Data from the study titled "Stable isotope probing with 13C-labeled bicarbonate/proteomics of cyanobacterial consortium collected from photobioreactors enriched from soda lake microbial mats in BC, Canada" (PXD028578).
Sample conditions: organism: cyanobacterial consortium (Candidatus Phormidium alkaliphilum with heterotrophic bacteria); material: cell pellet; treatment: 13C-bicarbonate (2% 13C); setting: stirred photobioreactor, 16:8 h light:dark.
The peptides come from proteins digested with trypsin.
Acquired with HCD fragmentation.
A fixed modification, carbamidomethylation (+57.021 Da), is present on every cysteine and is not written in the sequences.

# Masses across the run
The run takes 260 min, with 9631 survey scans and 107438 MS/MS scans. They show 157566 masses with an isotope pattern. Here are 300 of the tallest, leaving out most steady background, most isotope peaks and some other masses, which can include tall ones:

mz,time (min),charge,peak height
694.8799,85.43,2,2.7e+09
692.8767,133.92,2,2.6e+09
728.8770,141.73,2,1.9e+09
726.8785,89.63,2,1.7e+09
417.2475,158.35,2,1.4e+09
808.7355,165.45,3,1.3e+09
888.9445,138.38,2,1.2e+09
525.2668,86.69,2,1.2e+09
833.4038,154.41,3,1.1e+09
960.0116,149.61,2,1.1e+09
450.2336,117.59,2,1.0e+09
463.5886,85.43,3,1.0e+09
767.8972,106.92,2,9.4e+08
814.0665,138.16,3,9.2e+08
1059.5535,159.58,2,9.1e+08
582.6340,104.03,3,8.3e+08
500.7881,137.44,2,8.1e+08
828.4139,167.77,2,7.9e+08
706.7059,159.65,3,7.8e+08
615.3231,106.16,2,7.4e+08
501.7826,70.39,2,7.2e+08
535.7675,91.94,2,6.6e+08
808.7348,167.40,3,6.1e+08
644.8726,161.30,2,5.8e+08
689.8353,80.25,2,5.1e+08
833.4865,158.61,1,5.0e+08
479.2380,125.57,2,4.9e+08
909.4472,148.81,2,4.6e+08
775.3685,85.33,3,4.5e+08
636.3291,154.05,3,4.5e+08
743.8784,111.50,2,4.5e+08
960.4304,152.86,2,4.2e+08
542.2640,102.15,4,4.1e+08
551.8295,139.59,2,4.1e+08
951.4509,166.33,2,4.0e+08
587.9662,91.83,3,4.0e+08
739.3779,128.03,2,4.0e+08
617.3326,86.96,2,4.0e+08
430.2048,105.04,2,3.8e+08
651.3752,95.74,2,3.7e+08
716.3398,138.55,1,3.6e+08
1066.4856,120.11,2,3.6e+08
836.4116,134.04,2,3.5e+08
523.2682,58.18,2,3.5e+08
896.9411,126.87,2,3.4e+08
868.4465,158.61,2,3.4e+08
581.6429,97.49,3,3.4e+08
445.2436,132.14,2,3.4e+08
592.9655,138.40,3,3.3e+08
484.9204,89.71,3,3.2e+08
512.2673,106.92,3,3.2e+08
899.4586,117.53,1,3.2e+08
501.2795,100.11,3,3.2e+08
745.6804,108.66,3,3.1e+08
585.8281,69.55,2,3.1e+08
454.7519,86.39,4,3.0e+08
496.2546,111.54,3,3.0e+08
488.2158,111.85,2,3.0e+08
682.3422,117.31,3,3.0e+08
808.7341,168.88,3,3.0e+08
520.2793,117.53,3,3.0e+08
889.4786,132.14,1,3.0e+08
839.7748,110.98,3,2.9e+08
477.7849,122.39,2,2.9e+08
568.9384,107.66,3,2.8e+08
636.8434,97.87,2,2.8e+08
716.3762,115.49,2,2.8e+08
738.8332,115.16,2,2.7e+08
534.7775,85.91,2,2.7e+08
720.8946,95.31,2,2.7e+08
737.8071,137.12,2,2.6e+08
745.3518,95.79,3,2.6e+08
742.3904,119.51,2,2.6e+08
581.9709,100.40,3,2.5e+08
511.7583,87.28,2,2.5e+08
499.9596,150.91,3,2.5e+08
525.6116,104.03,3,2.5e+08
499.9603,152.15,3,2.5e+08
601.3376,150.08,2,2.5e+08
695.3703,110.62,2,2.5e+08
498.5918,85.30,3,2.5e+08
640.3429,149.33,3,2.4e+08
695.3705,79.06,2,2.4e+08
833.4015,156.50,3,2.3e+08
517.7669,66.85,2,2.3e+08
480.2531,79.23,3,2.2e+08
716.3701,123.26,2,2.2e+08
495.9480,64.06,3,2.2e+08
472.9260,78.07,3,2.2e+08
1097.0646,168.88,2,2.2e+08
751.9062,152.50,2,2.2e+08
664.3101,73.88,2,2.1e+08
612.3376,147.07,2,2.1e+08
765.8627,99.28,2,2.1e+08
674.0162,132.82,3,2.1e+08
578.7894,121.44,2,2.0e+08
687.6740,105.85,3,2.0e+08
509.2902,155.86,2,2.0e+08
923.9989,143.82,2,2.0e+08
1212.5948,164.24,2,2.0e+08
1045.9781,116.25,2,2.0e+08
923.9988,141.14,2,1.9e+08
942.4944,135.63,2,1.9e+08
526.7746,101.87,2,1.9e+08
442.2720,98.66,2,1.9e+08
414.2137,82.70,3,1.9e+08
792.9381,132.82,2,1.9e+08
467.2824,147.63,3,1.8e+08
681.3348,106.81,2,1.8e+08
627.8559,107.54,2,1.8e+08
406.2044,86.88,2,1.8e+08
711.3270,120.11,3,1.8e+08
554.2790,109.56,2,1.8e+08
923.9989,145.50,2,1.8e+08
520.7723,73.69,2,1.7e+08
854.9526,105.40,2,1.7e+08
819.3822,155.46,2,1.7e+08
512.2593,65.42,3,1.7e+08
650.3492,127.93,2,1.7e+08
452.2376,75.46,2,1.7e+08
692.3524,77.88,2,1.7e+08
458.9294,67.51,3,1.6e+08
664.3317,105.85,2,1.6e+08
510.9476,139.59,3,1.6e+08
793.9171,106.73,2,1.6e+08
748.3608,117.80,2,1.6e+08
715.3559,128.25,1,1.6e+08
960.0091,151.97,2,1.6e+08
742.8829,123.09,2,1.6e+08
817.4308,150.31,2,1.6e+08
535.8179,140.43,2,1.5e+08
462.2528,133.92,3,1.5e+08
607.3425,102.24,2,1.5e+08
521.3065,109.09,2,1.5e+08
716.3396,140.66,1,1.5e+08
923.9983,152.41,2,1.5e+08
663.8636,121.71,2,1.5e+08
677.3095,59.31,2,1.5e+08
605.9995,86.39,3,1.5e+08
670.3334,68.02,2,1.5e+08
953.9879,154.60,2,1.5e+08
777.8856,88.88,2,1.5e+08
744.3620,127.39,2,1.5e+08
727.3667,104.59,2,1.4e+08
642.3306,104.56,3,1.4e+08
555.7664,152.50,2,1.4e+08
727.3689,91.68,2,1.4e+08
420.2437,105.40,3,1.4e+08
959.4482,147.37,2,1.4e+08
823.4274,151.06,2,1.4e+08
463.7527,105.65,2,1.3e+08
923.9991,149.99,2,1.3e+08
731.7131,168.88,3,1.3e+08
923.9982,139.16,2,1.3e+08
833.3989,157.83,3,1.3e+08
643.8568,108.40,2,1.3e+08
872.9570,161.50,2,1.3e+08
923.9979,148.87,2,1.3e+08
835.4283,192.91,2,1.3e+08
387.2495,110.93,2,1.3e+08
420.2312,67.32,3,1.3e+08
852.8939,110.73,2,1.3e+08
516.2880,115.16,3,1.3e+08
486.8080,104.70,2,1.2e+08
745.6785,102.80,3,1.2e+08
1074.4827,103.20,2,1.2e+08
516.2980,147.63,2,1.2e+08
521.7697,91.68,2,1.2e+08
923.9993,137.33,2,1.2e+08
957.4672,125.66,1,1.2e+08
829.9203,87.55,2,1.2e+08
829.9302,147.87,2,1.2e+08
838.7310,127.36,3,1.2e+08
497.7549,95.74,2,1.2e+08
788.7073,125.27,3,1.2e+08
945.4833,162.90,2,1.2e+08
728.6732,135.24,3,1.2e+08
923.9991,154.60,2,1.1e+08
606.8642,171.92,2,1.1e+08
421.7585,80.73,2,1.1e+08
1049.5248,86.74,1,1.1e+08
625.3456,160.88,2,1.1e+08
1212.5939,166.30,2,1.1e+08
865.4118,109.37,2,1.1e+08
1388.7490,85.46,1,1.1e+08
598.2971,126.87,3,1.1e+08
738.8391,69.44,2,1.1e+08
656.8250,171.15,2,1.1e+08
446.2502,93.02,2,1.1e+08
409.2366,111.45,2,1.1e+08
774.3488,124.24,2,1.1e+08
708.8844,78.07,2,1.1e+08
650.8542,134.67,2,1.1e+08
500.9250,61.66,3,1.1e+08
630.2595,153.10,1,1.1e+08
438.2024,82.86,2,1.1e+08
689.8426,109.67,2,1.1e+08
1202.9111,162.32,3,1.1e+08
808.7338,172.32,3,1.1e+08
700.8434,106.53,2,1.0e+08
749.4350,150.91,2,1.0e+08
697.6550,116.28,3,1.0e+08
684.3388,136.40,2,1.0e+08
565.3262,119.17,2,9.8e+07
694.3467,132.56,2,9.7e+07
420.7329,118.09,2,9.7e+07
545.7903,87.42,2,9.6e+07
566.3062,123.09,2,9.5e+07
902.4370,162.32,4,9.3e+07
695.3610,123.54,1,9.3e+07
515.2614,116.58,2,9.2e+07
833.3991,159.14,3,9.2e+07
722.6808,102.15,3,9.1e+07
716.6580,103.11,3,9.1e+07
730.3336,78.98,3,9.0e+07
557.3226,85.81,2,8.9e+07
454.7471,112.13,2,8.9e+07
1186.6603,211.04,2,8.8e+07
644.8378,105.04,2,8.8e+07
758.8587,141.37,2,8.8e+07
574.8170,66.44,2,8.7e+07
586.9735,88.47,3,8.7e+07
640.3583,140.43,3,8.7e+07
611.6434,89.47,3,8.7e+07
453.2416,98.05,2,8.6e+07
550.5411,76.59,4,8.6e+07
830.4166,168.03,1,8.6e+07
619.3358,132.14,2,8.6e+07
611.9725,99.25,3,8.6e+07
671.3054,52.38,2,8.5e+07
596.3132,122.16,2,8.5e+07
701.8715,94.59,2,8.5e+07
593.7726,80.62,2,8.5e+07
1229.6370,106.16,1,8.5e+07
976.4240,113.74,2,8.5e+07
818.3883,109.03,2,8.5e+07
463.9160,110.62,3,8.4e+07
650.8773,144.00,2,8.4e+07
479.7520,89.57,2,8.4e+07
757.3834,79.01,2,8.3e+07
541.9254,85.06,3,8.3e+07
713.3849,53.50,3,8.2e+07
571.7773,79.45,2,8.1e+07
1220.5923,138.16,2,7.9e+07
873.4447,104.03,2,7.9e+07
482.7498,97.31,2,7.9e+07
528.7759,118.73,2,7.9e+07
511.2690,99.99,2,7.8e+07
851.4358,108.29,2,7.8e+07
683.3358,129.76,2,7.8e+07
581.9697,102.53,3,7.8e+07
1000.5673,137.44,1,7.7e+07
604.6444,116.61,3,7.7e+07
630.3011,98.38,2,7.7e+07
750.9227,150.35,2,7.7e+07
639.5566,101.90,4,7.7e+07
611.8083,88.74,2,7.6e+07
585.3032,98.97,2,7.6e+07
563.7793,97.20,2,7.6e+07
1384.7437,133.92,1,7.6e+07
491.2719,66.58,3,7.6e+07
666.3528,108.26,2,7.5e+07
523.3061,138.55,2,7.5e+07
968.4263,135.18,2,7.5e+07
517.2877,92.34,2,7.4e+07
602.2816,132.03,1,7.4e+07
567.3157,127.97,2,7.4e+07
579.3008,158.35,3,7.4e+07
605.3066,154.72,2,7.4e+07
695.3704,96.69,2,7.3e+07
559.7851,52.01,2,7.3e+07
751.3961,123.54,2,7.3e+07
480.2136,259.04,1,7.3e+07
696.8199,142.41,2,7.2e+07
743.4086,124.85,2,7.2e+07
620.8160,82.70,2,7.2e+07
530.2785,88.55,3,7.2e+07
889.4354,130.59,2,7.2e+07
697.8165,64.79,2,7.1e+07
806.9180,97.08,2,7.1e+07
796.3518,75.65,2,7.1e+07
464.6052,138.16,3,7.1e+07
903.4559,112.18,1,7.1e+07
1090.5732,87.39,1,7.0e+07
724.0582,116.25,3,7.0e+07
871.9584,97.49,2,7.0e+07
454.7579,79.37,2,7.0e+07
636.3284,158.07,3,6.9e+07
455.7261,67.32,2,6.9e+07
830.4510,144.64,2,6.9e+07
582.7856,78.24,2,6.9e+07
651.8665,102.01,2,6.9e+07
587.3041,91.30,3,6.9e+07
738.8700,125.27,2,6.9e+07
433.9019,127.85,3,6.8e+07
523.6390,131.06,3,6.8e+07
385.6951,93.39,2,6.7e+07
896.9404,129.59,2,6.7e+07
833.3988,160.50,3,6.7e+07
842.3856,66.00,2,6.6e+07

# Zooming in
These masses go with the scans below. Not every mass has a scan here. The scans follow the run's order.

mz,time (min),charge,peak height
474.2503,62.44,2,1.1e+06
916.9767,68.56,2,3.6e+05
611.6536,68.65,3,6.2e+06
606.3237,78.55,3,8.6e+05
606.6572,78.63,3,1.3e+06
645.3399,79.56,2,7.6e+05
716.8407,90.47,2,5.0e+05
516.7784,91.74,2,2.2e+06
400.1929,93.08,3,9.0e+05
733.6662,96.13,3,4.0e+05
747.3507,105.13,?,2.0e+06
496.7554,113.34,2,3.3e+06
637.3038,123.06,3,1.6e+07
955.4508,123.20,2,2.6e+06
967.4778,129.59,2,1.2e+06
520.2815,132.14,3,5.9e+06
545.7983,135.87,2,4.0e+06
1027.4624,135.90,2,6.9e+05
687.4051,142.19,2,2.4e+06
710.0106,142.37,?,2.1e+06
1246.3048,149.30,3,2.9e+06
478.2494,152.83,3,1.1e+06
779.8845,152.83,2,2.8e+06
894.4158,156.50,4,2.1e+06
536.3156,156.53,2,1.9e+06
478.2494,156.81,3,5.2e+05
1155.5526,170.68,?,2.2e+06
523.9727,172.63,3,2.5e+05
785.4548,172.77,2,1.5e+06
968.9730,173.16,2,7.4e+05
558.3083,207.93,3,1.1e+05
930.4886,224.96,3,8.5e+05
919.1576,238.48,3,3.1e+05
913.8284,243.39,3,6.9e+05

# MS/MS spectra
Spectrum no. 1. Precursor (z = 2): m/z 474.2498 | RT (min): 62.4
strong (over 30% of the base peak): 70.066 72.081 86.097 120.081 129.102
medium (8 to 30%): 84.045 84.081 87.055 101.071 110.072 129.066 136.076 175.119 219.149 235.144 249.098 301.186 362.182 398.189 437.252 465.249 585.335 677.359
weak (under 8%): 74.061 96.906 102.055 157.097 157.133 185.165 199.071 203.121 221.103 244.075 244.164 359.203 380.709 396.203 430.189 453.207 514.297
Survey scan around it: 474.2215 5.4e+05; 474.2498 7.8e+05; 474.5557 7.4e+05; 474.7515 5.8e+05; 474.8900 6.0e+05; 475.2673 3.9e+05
Interpreted peaks: 70.066: imm P, 72.081: imm V, 84.045: imm Q-NH3, 84.081: imm K-NH3, 87.055: imm N, 101.071: a1, 120.081: imm F, 129.102: y1-H2O, 199.071: b2-NH3, 244.164: y2, 301.186: y3, 465.249: parent-H2O++, 514.297: y5, 585.335: y6
Shortlist:
#1 QSFANVGPK (99%)

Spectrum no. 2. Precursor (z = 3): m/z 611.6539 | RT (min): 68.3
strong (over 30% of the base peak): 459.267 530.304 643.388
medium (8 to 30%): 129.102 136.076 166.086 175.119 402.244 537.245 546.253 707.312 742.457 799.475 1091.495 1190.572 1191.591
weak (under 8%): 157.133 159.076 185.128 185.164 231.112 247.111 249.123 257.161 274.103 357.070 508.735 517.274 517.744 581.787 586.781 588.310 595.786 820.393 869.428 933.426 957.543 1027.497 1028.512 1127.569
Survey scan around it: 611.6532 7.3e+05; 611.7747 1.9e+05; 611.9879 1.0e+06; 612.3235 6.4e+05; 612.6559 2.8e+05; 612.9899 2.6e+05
Interpreted peaks: 157.133: int. IA-CO, 159.076: int. AS, 175.119: y1, 185.128: int. IA, 247.111: b2, 257.161: y2-NH3, 402.244: y4, 459.267: y5, 508.735: b10-H2O++, 517.744: b10++, 530.304: y6, 537.245: b11-H2O++, 546.253: b11++, 586.781: b12-H2O++, 595.786: b12++, 643.388: y7, 742.457: y8, 799.475: y9, 869.428: b9-CH4SO, 933.426: b9, 957.543: y11, 1027.497: b11-CH4SO, 1091.495: b11, 1190.572: b12
Shortlist:
#1 VM[+15.9949]M[+15.9949]RPASAGTGVIAGGAVR (99%)

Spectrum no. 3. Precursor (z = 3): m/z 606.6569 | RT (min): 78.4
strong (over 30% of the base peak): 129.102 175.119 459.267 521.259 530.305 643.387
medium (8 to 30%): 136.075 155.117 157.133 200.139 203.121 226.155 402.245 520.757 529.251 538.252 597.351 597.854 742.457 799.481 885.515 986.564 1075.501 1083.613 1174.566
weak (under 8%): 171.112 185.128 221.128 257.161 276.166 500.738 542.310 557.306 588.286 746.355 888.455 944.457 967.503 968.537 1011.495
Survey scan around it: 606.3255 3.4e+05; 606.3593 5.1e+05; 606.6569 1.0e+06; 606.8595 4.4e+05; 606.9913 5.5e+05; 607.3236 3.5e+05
Interpreted peaks: 157.133: int. IA-CO, 171.112: int. AV, 175.119: y1, 185.128: int. IA, 203.121: a2, 257.161: y2-NH3, 402.245: y4, 459.267: y5, 500.738: b10-H2O++, 529.251: b11-H2O++, 530.305: y6, 538.252: b11++, 643.387: y7, 742.457: y8, 799.481: y9, 1075.501: b11, 1174.566: b12
Shortlist:
#1 VMM[+15.9949]RPASAGTGVIAGGAVR picked at isotope +1 (50%)
#2 VM[+15.9949]MRPASAGTGVIAGGAVR picked at isotope +1 (35%)

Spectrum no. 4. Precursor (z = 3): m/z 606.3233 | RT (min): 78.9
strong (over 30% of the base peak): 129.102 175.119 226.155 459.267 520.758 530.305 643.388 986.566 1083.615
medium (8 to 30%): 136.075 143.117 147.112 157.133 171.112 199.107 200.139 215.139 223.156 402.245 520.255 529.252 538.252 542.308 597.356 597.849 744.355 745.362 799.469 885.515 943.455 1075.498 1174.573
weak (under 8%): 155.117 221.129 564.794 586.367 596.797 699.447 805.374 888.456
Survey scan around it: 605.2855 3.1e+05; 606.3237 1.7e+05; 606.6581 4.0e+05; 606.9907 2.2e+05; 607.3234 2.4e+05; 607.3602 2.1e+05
Against scan 2, this peptide measures about 15.99 Da lighter. The peaks in common include scan 2's y1, y4, y5, y6, y7 and y9. Shifted by that mass, divided by the ion's charge: that scan's b11 to 1075.498, b11++ to 538.252, b12 to 1174.573.
Interpreted peaks: 143.117: int. AV-CO, 171.112: int. AV, 175.119: y1, 402.245: y4, 459.267: y5, 529.252: b11-H2O++, 530.305: y6, 538.252: b11++, 643.388: y7, 799.469: y9, 1075.498: b11, 1174.573: b12
Shortlist:
#1 VMM[+15.9949]RPASAGTGVIAGGAVR (50%)
#2 VM[+15.9949]MRPASAGTGVIAGGAVR (35%)

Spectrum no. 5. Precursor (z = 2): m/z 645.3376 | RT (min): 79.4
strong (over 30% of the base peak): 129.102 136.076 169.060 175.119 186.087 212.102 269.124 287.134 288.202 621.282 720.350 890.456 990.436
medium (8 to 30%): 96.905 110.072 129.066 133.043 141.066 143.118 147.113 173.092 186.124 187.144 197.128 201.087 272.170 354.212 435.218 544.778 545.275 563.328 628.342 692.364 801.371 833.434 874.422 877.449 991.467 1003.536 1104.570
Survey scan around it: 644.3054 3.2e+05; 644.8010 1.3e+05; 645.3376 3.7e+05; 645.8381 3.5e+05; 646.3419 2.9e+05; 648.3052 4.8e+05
Interpreted peaks: 129.102: y1-H2O, 147.113: y1, 169.060: b2-NH3, 186.087: b2, 186.124: y2-H2O, 269.124: b3-H2O, 287.134: b3, 435.218: y5, 621.282: y7, 720.350: y8, 833.434: y9, 890.456: y10, 1003.536: y11
Shortlist:
#1 GQTLGIVGESGSGK (90%)
#2 GQTLGLVGESGSGK (10%)

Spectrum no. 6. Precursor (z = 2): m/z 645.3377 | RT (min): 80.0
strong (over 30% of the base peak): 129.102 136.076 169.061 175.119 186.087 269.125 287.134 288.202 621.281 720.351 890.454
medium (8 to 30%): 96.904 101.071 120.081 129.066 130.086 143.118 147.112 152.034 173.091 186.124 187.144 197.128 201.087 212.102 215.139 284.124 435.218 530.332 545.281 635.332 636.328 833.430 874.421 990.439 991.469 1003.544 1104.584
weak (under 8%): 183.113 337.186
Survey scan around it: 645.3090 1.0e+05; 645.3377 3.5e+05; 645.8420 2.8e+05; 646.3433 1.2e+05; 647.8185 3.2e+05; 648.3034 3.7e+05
The same precursor as scan 5. The peaks in common include that scan's b3, y1, y5, y7, y8, y9, y10 and y11.
Interpreted peaks: 101.071: imm Q, 129.102: y1-H2O, 130.086: y1-NH3, 147.112: y1, 169.061: b2-NH3, 186.087: b2, 186.124: y2-H2O, 187.144: int. TL-CO, 197.128: int. TL-H2O, 215.139: int. TL, 269.125: b3-H2O, 287.134: b3, 435.218: y5, 621.281: y7, 636.328: parent-H2O++, 720.351: y8, 833.430: y9, 890.454: y10, 1003.544: y11, 1104.584: y12
Shortlist:
#1 GQTLGIVGESGSGK (90%)
#2 GQTLGLVGESGSGK (10%)

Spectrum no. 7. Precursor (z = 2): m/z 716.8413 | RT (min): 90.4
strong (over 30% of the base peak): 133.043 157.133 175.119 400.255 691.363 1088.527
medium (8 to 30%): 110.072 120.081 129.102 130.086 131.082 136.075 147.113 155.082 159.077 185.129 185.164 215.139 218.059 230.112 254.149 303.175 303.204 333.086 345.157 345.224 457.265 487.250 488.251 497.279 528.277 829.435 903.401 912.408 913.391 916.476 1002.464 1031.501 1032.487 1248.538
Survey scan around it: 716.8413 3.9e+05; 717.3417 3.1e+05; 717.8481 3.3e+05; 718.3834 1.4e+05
Interpreted peaks: 129.102: y1-H2O, 130.086: y1-NH3, 133.043: imm C(cam), 147.113: y1, 157.133: a2, 185.129: b2, 254.149: int. PGV, 303.204: y3, 333.086: int. CGD, 345.157: b3, 400.255: y4, 829.435: y8, 916.476: y9, 1031.501: y10, 1088.527: y11, 1248.538: y12
Shortlist:
#1 ALCGDSSDNLPGVK (99%)

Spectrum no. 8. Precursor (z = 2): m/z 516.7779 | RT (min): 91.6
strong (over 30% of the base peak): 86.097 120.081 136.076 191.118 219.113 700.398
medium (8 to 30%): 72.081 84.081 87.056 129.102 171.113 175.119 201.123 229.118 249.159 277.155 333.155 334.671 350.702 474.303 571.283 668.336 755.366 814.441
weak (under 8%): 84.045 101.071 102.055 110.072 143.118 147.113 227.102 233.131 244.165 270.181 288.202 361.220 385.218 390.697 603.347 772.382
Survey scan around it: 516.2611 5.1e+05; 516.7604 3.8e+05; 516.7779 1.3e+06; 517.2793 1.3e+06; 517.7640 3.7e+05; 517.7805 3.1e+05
Interpreted peaks: 72.081: imm V, 84.045: imm E-H2O, 86.097: imm L/I, 87.056: imm N, 102.055: imm E, 120.081: imm F, 175.119: y1, 191.118: a2, 201.123: int. LS, 219.113: b2, 227.102: int. PE, 333.155: b3, 350.702: y6++, 361.220: y3, 474.303: y4, 603.347: y5, 700.398: y6, 814.441: y7
Shortlist:
#1 FANPELSVR (99%)

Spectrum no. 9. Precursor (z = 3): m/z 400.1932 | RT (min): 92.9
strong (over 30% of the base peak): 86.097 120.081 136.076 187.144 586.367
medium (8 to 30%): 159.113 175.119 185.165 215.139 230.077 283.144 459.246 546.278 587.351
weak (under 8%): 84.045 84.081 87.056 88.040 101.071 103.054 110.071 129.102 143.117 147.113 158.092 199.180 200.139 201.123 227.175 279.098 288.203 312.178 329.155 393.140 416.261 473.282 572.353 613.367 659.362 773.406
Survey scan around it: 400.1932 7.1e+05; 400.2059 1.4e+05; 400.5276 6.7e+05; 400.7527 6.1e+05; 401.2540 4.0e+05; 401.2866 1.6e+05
Interpreted peaks: 86.097: imm L/I, 87.056: imm N, 88.040: imm D, 110.071: imm H, 120.081: imm F, 136.076: imm Y, 158.092: y1-NH3, 175.119: y1, 201.123: int. IS, 230.077: int. DN, 279.098: int. YD, 283.144: a2, 312.178: y2, 393.140: int. YDN, 459.246: y3, 546.278: y4, 659.362: y5, 773.406: y6
Shortlist:
#1 FYDNISFHR (99%)

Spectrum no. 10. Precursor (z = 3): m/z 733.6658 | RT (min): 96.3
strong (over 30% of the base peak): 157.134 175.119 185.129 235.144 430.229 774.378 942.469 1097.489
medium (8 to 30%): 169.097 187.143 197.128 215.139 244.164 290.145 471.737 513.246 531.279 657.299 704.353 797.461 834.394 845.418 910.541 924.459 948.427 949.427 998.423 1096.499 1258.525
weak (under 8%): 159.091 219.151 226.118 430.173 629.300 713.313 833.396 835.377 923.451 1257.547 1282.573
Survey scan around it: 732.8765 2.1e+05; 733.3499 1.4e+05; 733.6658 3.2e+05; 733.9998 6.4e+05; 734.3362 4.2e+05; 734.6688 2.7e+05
Interpreted peaks: 159.091: imm W, 169.097: int. PA, 226.118: int. PAG, 235.144: a2, 430.229: y4, 471.737: y9++, 513.246: int. PAGWT, 531.279: y5, 657.299: b5, 713.313: b12++, 774.378: y7, 845.418: y8, 924.459: y9-H2O, 942.469: y9, 998.423: b8, 1097.489: b9
Shortlist:
#1 YVQEHPDEVCPAGWTPGEK (90%)

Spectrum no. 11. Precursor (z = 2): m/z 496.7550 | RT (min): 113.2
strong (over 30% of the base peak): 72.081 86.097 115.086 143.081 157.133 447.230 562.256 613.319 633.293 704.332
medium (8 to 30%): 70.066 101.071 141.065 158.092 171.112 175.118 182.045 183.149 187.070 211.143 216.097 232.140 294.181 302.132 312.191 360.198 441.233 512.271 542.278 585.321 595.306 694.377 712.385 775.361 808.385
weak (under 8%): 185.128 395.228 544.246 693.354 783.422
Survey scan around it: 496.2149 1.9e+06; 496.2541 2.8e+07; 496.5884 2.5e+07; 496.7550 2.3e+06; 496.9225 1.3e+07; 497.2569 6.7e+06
Interpreted peaks: 86.097: imm L/I, 157.133: a2, 158.092: y1-NH3, 175.118: y1, 185.128: b2, 447.230: b4, 693.354: y5, 808.385: y6
Shortlist:
#1 AIDFEIER (95%)
Probable second peptide in the scan: TPLTEAVAAADSQGR (3+), giving 232.140: y2, 312.191: b3, 360.198: y3, 542.278: b5, 562.256: y5, 613.319: b6, 633.293: y6, 704.332: y7, 712.385: b7, 783.422: b8

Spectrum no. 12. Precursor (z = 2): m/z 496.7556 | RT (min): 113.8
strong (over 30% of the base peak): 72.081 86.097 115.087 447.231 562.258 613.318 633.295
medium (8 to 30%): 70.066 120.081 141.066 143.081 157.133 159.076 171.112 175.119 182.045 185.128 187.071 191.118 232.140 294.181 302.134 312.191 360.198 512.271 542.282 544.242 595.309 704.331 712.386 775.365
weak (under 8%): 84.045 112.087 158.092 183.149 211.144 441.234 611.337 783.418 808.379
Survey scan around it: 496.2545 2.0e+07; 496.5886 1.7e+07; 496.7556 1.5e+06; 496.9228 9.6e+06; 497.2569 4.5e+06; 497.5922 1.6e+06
Same precursor as scan 11. Recurring here: scan 11's b2, b4, y1 and y6.
Interpreted peaks: 84.045: imm E-H2O, 86.097: imm L/I, 112.087: imm R-NH3, 120.081: imm F, 157.133: a2, 158.092: y1-NH3, 175.119: y1, 185.128: b2, 447.231: b4, 808.379: y6
Shortlist:
#1 AIDFEIER (90%)
Probable second peptide in the scan: TPLTEAVAAADSQGR (3+), giving 232.140: y2, 312.191: b3, 360.198: y3, 542.282: b5, 562.258: y5, 613.318: b6, 633.295: y6, 704.331: y7, 712.386: b7, 775.365: y8

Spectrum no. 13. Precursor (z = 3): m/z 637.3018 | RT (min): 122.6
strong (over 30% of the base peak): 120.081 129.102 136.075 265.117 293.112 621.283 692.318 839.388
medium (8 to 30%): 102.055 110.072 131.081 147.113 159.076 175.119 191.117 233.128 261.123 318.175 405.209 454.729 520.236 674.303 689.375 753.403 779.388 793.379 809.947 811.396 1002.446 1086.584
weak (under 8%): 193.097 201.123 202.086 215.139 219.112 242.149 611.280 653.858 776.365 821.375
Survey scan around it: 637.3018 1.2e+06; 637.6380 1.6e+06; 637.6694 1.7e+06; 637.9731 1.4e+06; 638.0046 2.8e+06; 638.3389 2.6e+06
Interpreted peaks: 102.055: imm E, 120.081: imm F, 136.075: imm Y, 175.119: y1, 191.117: int. FA-CO, 201.123: int. IS, 219.112: int. FA, 233.128: int. PY-CO, 261.123: int. PY, 405.209: y3, 454.729: b8++, 520.236: y4, 611.280: b5, 621.283: y5, 674.303: y6-H2O, 692.318: y6, 793.379: b7-H2O, 811.396: b7, 821.375: y7-H2O, 839.388: y7, 1002.446: y8
Shortlist:
#1 FDKGYISPYFATDTER (99%)

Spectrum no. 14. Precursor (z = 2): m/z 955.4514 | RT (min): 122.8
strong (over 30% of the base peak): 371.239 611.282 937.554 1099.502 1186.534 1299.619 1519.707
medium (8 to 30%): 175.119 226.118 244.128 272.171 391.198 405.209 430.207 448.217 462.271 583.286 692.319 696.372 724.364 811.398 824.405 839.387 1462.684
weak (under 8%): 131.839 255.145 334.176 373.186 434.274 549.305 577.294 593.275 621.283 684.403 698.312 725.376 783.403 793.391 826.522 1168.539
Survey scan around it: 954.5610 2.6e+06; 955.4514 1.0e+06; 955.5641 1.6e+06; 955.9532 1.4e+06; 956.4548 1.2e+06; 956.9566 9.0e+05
The same neutral mass as scan 13, in a different charge state and at about the same time. The peaks in common include scan 13's b5, b7, y1, y3, y5, y6 and y7.
Interpreted peaks: 175.119: y1, 244.128: int. DK, 334.176: int. GYI, 373.186: b3-H2O, 391.198: b3, 405.209: y3, 430.207: b4-H2O, 448.217: b4, 462.271: int. KGYI, 583.286: a5, 593.275: b5-H2O, 611.282: b5, 621.283: y5, 692.319: y6, 696.372: a6, 724.364: b6, 783.403: a7, 793.391: b7-H2O, 811.398: b7, 824.405: y14++, 839.387: y7, 1099.502: y9, 1186.534: y10, 1299.619: y11, 1462.684: y12, 1519.707: y13
Shortlist:
#1 FDKGYISPYFATDTER (99%)

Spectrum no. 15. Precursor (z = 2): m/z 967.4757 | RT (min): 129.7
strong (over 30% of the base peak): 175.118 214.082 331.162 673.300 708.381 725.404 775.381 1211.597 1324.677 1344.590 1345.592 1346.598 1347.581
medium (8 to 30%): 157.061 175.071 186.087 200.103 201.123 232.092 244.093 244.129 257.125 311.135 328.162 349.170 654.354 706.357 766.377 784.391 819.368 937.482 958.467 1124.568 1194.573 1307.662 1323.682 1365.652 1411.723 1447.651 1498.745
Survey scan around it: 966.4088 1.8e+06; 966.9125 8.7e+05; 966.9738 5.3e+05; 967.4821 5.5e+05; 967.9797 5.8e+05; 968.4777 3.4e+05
Interpreted peaks: 175.071: y2-H2O, 200.103: b2, 232.092: y3-H2O, 244.129: int. SVG, 311.135: b3-NH3, 328.162: b3, 331.162: y4-H2O, 349.170: y4, 708.381: b6-NH3, 725.404: b6, 937.482: b8, 958.467: parent-NH3++, 1323.682: b11, 1324.677: b11 M+1
Shortlist:
#1 QAQQLRPDWSLSSSVGSS picked at isotope +1 (90%)

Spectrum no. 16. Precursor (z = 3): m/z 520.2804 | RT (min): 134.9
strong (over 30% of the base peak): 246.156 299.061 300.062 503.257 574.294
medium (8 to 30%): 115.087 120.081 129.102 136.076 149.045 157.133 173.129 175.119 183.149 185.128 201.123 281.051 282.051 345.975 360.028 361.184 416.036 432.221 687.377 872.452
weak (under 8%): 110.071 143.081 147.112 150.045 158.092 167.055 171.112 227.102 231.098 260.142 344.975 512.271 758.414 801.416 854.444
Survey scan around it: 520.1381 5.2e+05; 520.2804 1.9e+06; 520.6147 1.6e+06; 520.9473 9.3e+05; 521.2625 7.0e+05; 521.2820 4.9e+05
Interpreted peaks: nothing assigned
Shortlist: no reliable match

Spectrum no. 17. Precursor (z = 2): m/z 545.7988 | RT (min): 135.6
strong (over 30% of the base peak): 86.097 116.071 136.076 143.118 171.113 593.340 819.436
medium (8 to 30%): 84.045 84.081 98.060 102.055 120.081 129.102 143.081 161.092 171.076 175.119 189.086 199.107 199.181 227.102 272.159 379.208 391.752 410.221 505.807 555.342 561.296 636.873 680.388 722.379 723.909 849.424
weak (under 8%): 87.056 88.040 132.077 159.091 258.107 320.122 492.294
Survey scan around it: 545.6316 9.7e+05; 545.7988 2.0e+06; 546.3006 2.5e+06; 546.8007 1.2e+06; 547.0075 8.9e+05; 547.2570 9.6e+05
Interpreted peaks: 84.045: imm E-H2O, 86.097: imm L/I, 102.055: imm E, 120.081: imm F, 143.118: a2, 171.113: b2, 175.119: y1, 199.107: int. TP, 227.102: int. PE, 272.159: b3, 379.208: y3, 410.221: y7++, 492.294: y4, 593.340: y5, 722.379: y6, 819.436: y7
Shortlist:
#1 GLTPETIFGR (99%)

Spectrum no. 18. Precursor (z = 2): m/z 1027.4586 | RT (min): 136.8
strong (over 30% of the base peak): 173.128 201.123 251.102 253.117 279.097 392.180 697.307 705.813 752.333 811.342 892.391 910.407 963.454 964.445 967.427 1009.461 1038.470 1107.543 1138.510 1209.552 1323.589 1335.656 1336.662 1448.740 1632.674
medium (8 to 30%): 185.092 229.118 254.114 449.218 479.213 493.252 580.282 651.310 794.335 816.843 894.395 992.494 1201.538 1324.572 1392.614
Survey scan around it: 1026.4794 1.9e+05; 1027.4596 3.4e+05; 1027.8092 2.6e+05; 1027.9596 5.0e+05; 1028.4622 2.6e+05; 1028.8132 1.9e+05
Interpreted peaks: 253.117: y2, 392.180: int. YLD, 479.213: int. SYLD, 493.252: b5, 580.282: b6, 697.307: b15-NH3++, 705.813: b15++, 752.333: b8, 892.391: b10-H2O, 910.407: b10, 1009.461: b11, 1138.510: b12, 1209.552: b13, 1323.589: b14, 1392.614: b15-H2O
Shortlist:
#1 ANHGLSGDSAVEANSYLDYA (99%)

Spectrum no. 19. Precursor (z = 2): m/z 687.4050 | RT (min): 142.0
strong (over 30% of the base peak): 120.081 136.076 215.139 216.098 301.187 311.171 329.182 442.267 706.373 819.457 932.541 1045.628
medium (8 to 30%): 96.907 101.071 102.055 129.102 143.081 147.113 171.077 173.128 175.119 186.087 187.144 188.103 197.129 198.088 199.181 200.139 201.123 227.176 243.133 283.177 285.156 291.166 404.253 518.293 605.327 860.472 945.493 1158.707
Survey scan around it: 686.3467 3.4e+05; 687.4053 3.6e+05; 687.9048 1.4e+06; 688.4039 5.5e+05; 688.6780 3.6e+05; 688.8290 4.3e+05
Interpreted peaks: 129.102: y1-H2O, 147.113: y1, 187.144: int. TL-CO, 188.103: a2, 197.129: int. TL-H2O, 198.088: b2-H2O, 199.181: int. LI-CO, 215.139: int. TL, 216.098: b2, 227.176: int. LI, 285.156: int. NIG, 291.166: y3, 301.187: a3, 311.171: b3-H2O, 329.182: b3, 404.253: y4, 442.267: b4, 518.293: y5, 605.327: y6, 706.373: y7, 819.457: y8, 932.541: y9, 1045.628: y10, 1158.707: y11
Shortlist:
#1 NTLIILTSNIGSK (99%)

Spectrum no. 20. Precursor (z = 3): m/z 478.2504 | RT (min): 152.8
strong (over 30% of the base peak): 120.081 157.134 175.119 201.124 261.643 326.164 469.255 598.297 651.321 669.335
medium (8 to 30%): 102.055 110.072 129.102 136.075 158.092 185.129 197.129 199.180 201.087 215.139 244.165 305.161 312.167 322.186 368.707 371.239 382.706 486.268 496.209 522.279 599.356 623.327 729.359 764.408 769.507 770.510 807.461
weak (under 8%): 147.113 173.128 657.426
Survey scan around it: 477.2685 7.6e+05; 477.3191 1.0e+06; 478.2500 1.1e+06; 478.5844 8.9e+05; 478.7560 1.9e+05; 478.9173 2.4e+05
Interpreted peaks: 102.055: imm E, 110.072: imm H, 120.081: imm F, 157.134: int. IA-CO, 158.092: y1-NH3, 175.119: y1, 185.129: int. IA, 201.087: int. AE, 261.643: b4++, 305.161: y2-NH3, 322.186: y2, 326.164: b5++, 382.706: b6++, 469.255: y3, 522.279: b4, 598.297: y4, 623.327: a5, 651.321: b5, 669.335: y5, 764.408: b6
Shortlist:
#1 HRLDEIAEFFR (99%)

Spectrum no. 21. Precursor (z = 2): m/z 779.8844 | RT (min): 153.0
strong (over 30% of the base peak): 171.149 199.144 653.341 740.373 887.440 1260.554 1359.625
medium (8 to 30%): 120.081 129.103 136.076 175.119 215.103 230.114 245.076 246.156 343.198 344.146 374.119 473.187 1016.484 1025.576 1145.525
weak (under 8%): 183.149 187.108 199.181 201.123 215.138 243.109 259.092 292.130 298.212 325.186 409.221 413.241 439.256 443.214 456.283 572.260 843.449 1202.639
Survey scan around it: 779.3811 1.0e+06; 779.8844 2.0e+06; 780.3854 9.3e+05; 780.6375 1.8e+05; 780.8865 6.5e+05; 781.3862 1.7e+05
Interpreted peaks: 120.081: imm F, 136.076: imm Y, 171.149: a2, 175.119: y1, 187.108: int. VD-CO, 199.144: b2, 215.103: int. VD, 245.076: int. DE, 246.156: y2, 259.092: int. EE, 298.212: b3, 344.146: int. VDE, 374.119: int. DEE, 409.221: y3, 413.241: b4, 443.214: int. VVDE, 473.187: int. VDEE, 653.341: y5, 740.373: y6, 887.440: y7, 1016.484: y8, 1145.525: y9, 1260.554: y10, 1359.625: y11
Shortlist:
#1 VVVDEEFSPFYAR picked at isotope +1 (99%)

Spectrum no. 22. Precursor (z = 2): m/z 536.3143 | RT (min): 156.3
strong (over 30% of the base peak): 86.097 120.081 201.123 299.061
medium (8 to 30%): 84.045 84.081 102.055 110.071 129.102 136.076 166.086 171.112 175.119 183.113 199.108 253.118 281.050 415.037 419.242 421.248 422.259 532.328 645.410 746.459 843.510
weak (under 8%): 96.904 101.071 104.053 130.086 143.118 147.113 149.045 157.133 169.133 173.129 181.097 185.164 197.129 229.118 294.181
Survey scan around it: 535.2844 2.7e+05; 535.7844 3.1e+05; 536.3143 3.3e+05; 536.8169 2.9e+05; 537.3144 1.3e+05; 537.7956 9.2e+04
Interpreted peaks: 84.045: imm E-H2O, 86.097: imm L/I, 102.055: a1, 104.053: imm M, 169.133: int. VP-CO, 171.112: int. PT-CO, 175.119: y1, 181.097: int. PT-H2O, 197.129: int. VP, 199.108: int. PT, 201.123: a2, 229.118: b2, 419.242: y3, 422.259: y7++, 532.328: y4, 645.410: y5, 746.459: y6, 843.510: y7
Shortlist:
#1 EVPTILLMR (99%)

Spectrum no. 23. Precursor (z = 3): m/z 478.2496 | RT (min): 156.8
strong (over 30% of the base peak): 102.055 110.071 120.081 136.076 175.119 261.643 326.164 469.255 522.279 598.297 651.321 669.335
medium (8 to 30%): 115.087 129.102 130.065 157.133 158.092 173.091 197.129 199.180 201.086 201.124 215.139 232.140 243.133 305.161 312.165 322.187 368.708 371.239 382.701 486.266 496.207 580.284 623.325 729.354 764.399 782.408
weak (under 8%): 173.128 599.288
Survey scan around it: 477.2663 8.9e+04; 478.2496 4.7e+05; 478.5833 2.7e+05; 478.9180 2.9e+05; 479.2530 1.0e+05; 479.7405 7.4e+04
The same precursor as scan 20, but 4 min later. Shared peaks include that scan's b5, b5++, b6, y1, y2, y3, y4 and y5.
Interpreted peaks: 102.055: imm E, 110.071: imm H, 120.081: imm F, 158.092: y1-NH3, 173.091: int. AE-CO, 175.119: y1, 201.086: int. AE, 215.139: int. EI-CO, 243.133: int. EI, 261.643: b4++, 305.161: y2-NH3, 322.187: y2, 326.164: b5++, 469.255: y3, 522.279: b4, 580.284: y4-H2O, 598.297: y4, 623.325: a5, 651.321: b5, 669.335: y5, 764.399: b6
Shortlist:
#1 HRLDEIAEFFR (99%)

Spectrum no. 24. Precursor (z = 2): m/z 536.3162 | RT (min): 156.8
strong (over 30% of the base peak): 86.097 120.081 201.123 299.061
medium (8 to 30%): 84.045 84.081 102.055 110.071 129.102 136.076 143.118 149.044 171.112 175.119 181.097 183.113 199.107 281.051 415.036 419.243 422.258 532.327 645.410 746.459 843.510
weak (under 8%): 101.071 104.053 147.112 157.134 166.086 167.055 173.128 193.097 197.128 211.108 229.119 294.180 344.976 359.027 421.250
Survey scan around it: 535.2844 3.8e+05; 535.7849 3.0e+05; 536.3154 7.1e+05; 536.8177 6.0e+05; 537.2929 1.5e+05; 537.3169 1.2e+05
The same precursor as scan 22. Recurring here: scan 22's b2, y1, y3, y4, y5, y6, y7 and y7++.
Interpreted peaks: 84.045: imm E-H2O, 86.097: imm L/I, 102.055: a1, 104.053: imm M, 171.112: int. PT-CO, 175.119: y1, 181.097: int. PT-H2O, 197.128: int. VP, 199.107: int. PT, 201.123: a2, 211.108: b2-H2O, 229.119: b2, 419.243: y3, 422.258: y7++, 532.327: y4, 645.410: y5, 746.459: y6, 843.510: y7
Shortlist:
#1 EVPTILLMR (99%)

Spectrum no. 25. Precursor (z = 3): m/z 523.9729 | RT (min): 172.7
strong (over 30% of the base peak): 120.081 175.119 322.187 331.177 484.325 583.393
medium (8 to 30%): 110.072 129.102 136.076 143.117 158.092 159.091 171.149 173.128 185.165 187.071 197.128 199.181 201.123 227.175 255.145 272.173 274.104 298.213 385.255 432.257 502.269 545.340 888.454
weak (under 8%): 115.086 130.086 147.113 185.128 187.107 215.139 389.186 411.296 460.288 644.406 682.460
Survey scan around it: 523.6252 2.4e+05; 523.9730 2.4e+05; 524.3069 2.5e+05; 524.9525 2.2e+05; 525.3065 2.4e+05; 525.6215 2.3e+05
Interpreted peaks: 158.092: y1-NH3, 175.119: y1, 197.128: b2-CH4SO, 255.145: y2-NH3, 272.173: y2, 274.104: int. TGD, 298.213: int. ALL, 385.255: y3, 389.186: b4, 411.296: int. VVVL, 484.325: y4, 502.269: b5, 583.393: y5, 682.460: y6, 888.454: b9
Shortlist:
#1 LM[+15.9949]GALLTGDVVVLPR (99%)

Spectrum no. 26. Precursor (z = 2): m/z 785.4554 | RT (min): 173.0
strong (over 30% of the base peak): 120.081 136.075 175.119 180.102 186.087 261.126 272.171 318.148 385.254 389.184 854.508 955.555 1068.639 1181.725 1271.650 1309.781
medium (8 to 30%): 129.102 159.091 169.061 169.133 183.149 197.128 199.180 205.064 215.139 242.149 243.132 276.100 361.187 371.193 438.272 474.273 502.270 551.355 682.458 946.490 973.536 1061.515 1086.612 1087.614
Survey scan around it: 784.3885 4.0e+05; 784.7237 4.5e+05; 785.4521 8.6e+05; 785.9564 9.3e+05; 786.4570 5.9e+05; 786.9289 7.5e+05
Same neutral mass as scan 25, at another charge and at about the same time. The peaks in common include scan 25's b4, b5, y1, y2, y3 and y6.
Interpreted peaks: 175.119: y1, 197.128: b2-CH4SO, 205.064: int. M[+15.9949]G, 215.139: int. LT, 242.149: int. GAL, 261.126: b2, 272.171: y2, 276.100: int. M[+15.9949]GA, 318.148: b3, 361.187: a4, 371.193: int. GDVV, 385.254: y3, 389.184: b4, 438.272: b5-CH4SO, 474.273: a5, 502.270: b5, 551.355: b6-CH4SO, 682.458: y6, 854.508: y8, 955.555: y9, 1068.639: y10, 1181.725: y11, 1309.781: y13
Shortlist:
#1 LM[+15.9949]GALLTGDVVVLPR (99%)

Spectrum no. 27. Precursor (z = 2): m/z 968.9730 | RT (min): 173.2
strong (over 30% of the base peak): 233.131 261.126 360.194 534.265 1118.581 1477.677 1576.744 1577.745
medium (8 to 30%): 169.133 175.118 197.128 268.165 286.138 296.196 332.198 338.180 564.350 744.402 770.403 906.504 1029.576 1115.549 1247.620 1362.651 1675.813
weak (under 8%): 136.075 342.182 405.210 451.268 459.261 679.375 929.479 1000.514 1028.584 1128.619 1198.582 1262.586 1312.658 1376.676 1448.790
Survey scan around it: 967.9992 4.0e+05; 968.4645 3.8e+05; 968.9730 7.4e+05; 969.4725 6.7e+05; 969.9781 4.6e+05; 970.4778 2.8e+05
Interpreted peaks: 136.075: imm Y, 175.118: y1, 197.128: b2-CH4SO, 233.131: a2, 261.126: b2, 296.196: b3-CH4SO, 332.198: a3, 338.180: y2, 342.182: b3-H2O, 360.194: b3, 451.268: y3, 459.261: b4, 564.350: y4, 679.375: y5, 906.504: y7, 1118.581: y9, 1247.620: y10, 1362.651: y11, 1477.677: y12, 1576.744: y13, 1577.745: y13 M+1, 1675.813: y14
Shortlist:
#1 M[+15.9949]LVVDDEPDNLDLLYR picked at isotope +1 (99%)

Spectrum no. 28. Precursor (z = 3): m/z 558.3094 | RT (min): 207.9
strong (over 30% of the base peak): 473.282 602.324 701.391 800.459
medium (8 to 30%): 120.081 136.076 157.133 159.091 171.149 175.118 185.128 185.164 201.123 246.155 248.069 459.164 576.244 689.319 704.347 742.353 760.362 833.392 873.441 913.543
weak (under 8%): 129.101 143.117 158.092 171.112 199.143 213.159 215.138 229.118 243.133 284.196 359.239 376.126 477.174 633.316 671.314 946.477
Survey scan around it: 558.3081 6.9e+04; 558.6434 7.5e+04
Interpreted peaks: 157.133: int. LA-CO, 158.092: y1-NH3, 171.149: int. VV-CO, 175.118: y1, 185.128: int. LA, 185.164: int. VL-CO, 199.143: int. VV, 201.123: int. TV, 213.159: int. VL, 229.118: int. VE, 246.155: y2, 248.069: b2, 284.196: int. VLA, 359.239: y3, 376.126: b3, 459.164: b4-H2O, 473.282: y4, 477.174: b4, 576.244: b5, 602.324: y5, 671.314: b6-H2O, 689.319: b6, 701.391: y6, 742.353: b7-H2O, 760.362: b7, 800.459: y7, 873.441: b8, 913.543: y8
Shortlist:
#1 SCQTVLAIVVENLAR (90%)

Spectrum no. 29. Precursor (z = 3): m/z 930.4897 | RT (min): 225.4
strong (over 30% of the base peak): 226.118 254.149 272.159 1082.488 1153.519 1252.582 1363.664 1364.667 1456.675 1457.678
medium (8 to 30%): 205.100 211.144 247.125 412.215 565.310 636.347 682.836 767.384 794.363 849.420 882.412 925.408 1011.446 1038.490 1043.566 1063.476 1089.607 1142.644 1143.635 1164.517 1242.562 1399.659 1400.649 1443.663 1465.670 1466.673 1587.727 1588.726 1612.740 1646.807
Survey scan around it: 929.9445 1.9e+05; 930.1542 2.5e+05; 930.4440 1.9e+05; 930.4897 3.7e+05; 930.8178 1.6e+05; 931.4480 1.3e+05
Interpreted peaks: 254.149: int. ASL-H2O, 272.159: int. ASL, 412.215: b5-H2O, 565.310: y4, 636.347: y5, 767.384: y6, 882.412: y7, 1011.446: y8, 1082.488: y9, 1142.644: b12, 1153.519: y10, 1363.664: y12, 1364.667: y12 M+1
Shortlist:
#1 SAASLLTSLANLGPQPIAAEDMAQYVR picked at isotope +2 (85%)

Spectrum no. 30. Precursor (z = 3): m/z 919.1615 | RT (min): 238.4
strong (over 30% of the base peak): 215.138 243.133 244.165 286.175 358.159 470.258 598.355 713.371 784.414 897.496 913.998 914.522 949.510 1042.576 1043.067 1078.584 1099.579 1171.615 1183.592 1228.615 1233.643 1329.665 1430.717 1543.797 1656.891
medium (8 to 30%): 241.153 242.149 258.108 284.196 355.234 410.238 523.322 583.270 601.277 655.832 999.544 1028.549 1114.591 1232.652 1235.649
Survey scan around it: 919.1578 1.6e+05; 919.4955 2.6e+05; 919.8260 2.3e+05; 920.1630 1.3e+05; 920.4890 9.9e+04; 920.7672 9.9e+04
Interpreted peaks: 215.138: y4-NH3++, 1232.652: y13
Shortlist:
#1 HNM[+15.9949]VGTEQILLGLVGEGSSIAANVLSK picked at isotope +2 (25%)

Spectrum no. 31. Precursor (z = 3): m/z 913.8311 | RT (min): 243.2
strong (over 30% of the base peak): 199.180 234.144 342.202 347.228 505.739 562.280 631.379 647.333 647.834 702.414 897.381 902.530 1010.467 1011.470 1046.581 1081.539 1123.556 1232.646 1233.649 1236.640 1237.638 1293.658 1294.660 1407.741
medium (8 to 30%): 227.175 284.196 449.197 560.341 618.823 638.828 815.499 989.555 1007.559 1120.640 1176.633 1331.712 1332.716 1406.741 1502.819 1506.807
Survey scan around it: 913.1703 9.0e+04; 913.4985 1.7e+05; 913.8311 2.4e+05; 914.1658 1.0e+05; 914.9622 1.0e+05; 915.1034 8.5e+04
Interpreted peaks: 199.180: int. IL-CO, 227.175: int. IL, 234.144: y2, 284.196: int. LLG, 347.228: y3, 449.197: b8++, 505.739: b9++, 560.341: y5, 562.280: b10++, 618.823: b11++, 631.379: y6, 647.333: b12++, 647.834: b12++ M+1, 702.414: y7, 815.499: y8, 897.381: b8, 902.530: y9, 989.555: y10, 1010.467: b9, 1011.470: b9 M+1, 1046.581: y11, 1123.556: b10, 1232.646: y13, 1233.649: y13 M+1, 1236.640: b11, 1237.638: b11 M+1, 1293.658: b12, 1294.660: b12 M+1, 1331.712: y14, 1332.716: y14 M+1, 1406.741: b13, 1407.741: b13 M+1
Shortlist:
#1 HNMVGTEQILLGLVGEGSSIAANVLSK picked at isotope +2 (99%)

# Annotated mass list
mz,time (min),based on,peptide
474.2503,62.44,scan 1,QSFANVGPK
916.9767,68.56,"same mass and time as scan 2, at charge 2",VM[+15.9949]M[+15.9949]RPASAGTGVIAGGAVR
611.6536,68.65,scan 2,VM[+15.9949]M[+15.9949]RPASAGTGVIAGGAVR
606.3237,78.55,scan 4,VMM[+15.9949]RPASAGTGVIAGGAVR (site uncertain)
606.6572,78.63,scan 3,VMM[+15.9949]RPASAGTGVIAGGAVR picked at isotope +1 (site uncertain)
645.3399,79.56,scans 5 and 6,GQTLGIVGESGSGK
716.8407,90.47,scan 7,ALCGDSSDNLPGVK
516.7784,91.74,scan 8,FANPELSVR
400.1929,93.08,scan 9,FYDNISFHR
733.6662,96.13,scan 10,YVQEHPDEVCPAGWTPGEK
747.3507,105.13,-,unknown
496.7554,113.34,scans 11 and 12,AIDFEIER
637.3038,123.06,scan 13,FDKGYISPYFATDTER
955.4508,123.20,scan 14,FDKGYISPYFATDTER
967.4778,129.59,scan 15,QAQQLRPDWSLSSSVGSS picked at isotope +1
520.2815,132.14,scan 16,unknown
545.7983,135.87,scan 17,GLTPETIFGR
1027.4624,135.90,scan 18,ANHGLSGDSAVEANSYLDYA
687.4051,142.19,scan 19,NTLIILTSNIGSK
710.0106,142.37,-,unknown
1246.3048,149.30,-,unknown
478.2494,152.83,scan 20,HRLDEIAEFFR
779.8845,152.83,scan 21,VVVDEEFSPFYAR picked at isotope +1
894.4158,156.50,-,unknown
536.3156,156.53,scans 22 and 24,EVPTILLMR
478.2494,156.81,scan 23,HRLDEIAEFFR
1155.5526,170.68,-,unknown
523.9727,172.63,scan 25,LM[+15.9949]GALLTGDVVVLPR
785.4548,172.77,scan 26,LM[+15.9949]GALLTGDVVVLPR
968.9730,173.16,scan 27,M[+15.9949]LVVDDEPDNLDLLYR picked at isotope +1
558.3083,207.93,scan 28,SCQTVLAIVVENLAR
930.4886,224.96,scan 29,SAASLLTSLANLGPQPIAAEDMAQYVR picked at isotope +2
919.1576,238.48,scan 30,HNM[+15.9949]VGTEQILLGLVGEGSSIAANVLSK picked at isotope +2 (only a guess)
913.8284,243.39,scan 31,HNMVGTEQILLGLVGEGSSIAANVLSK picked at isotope +2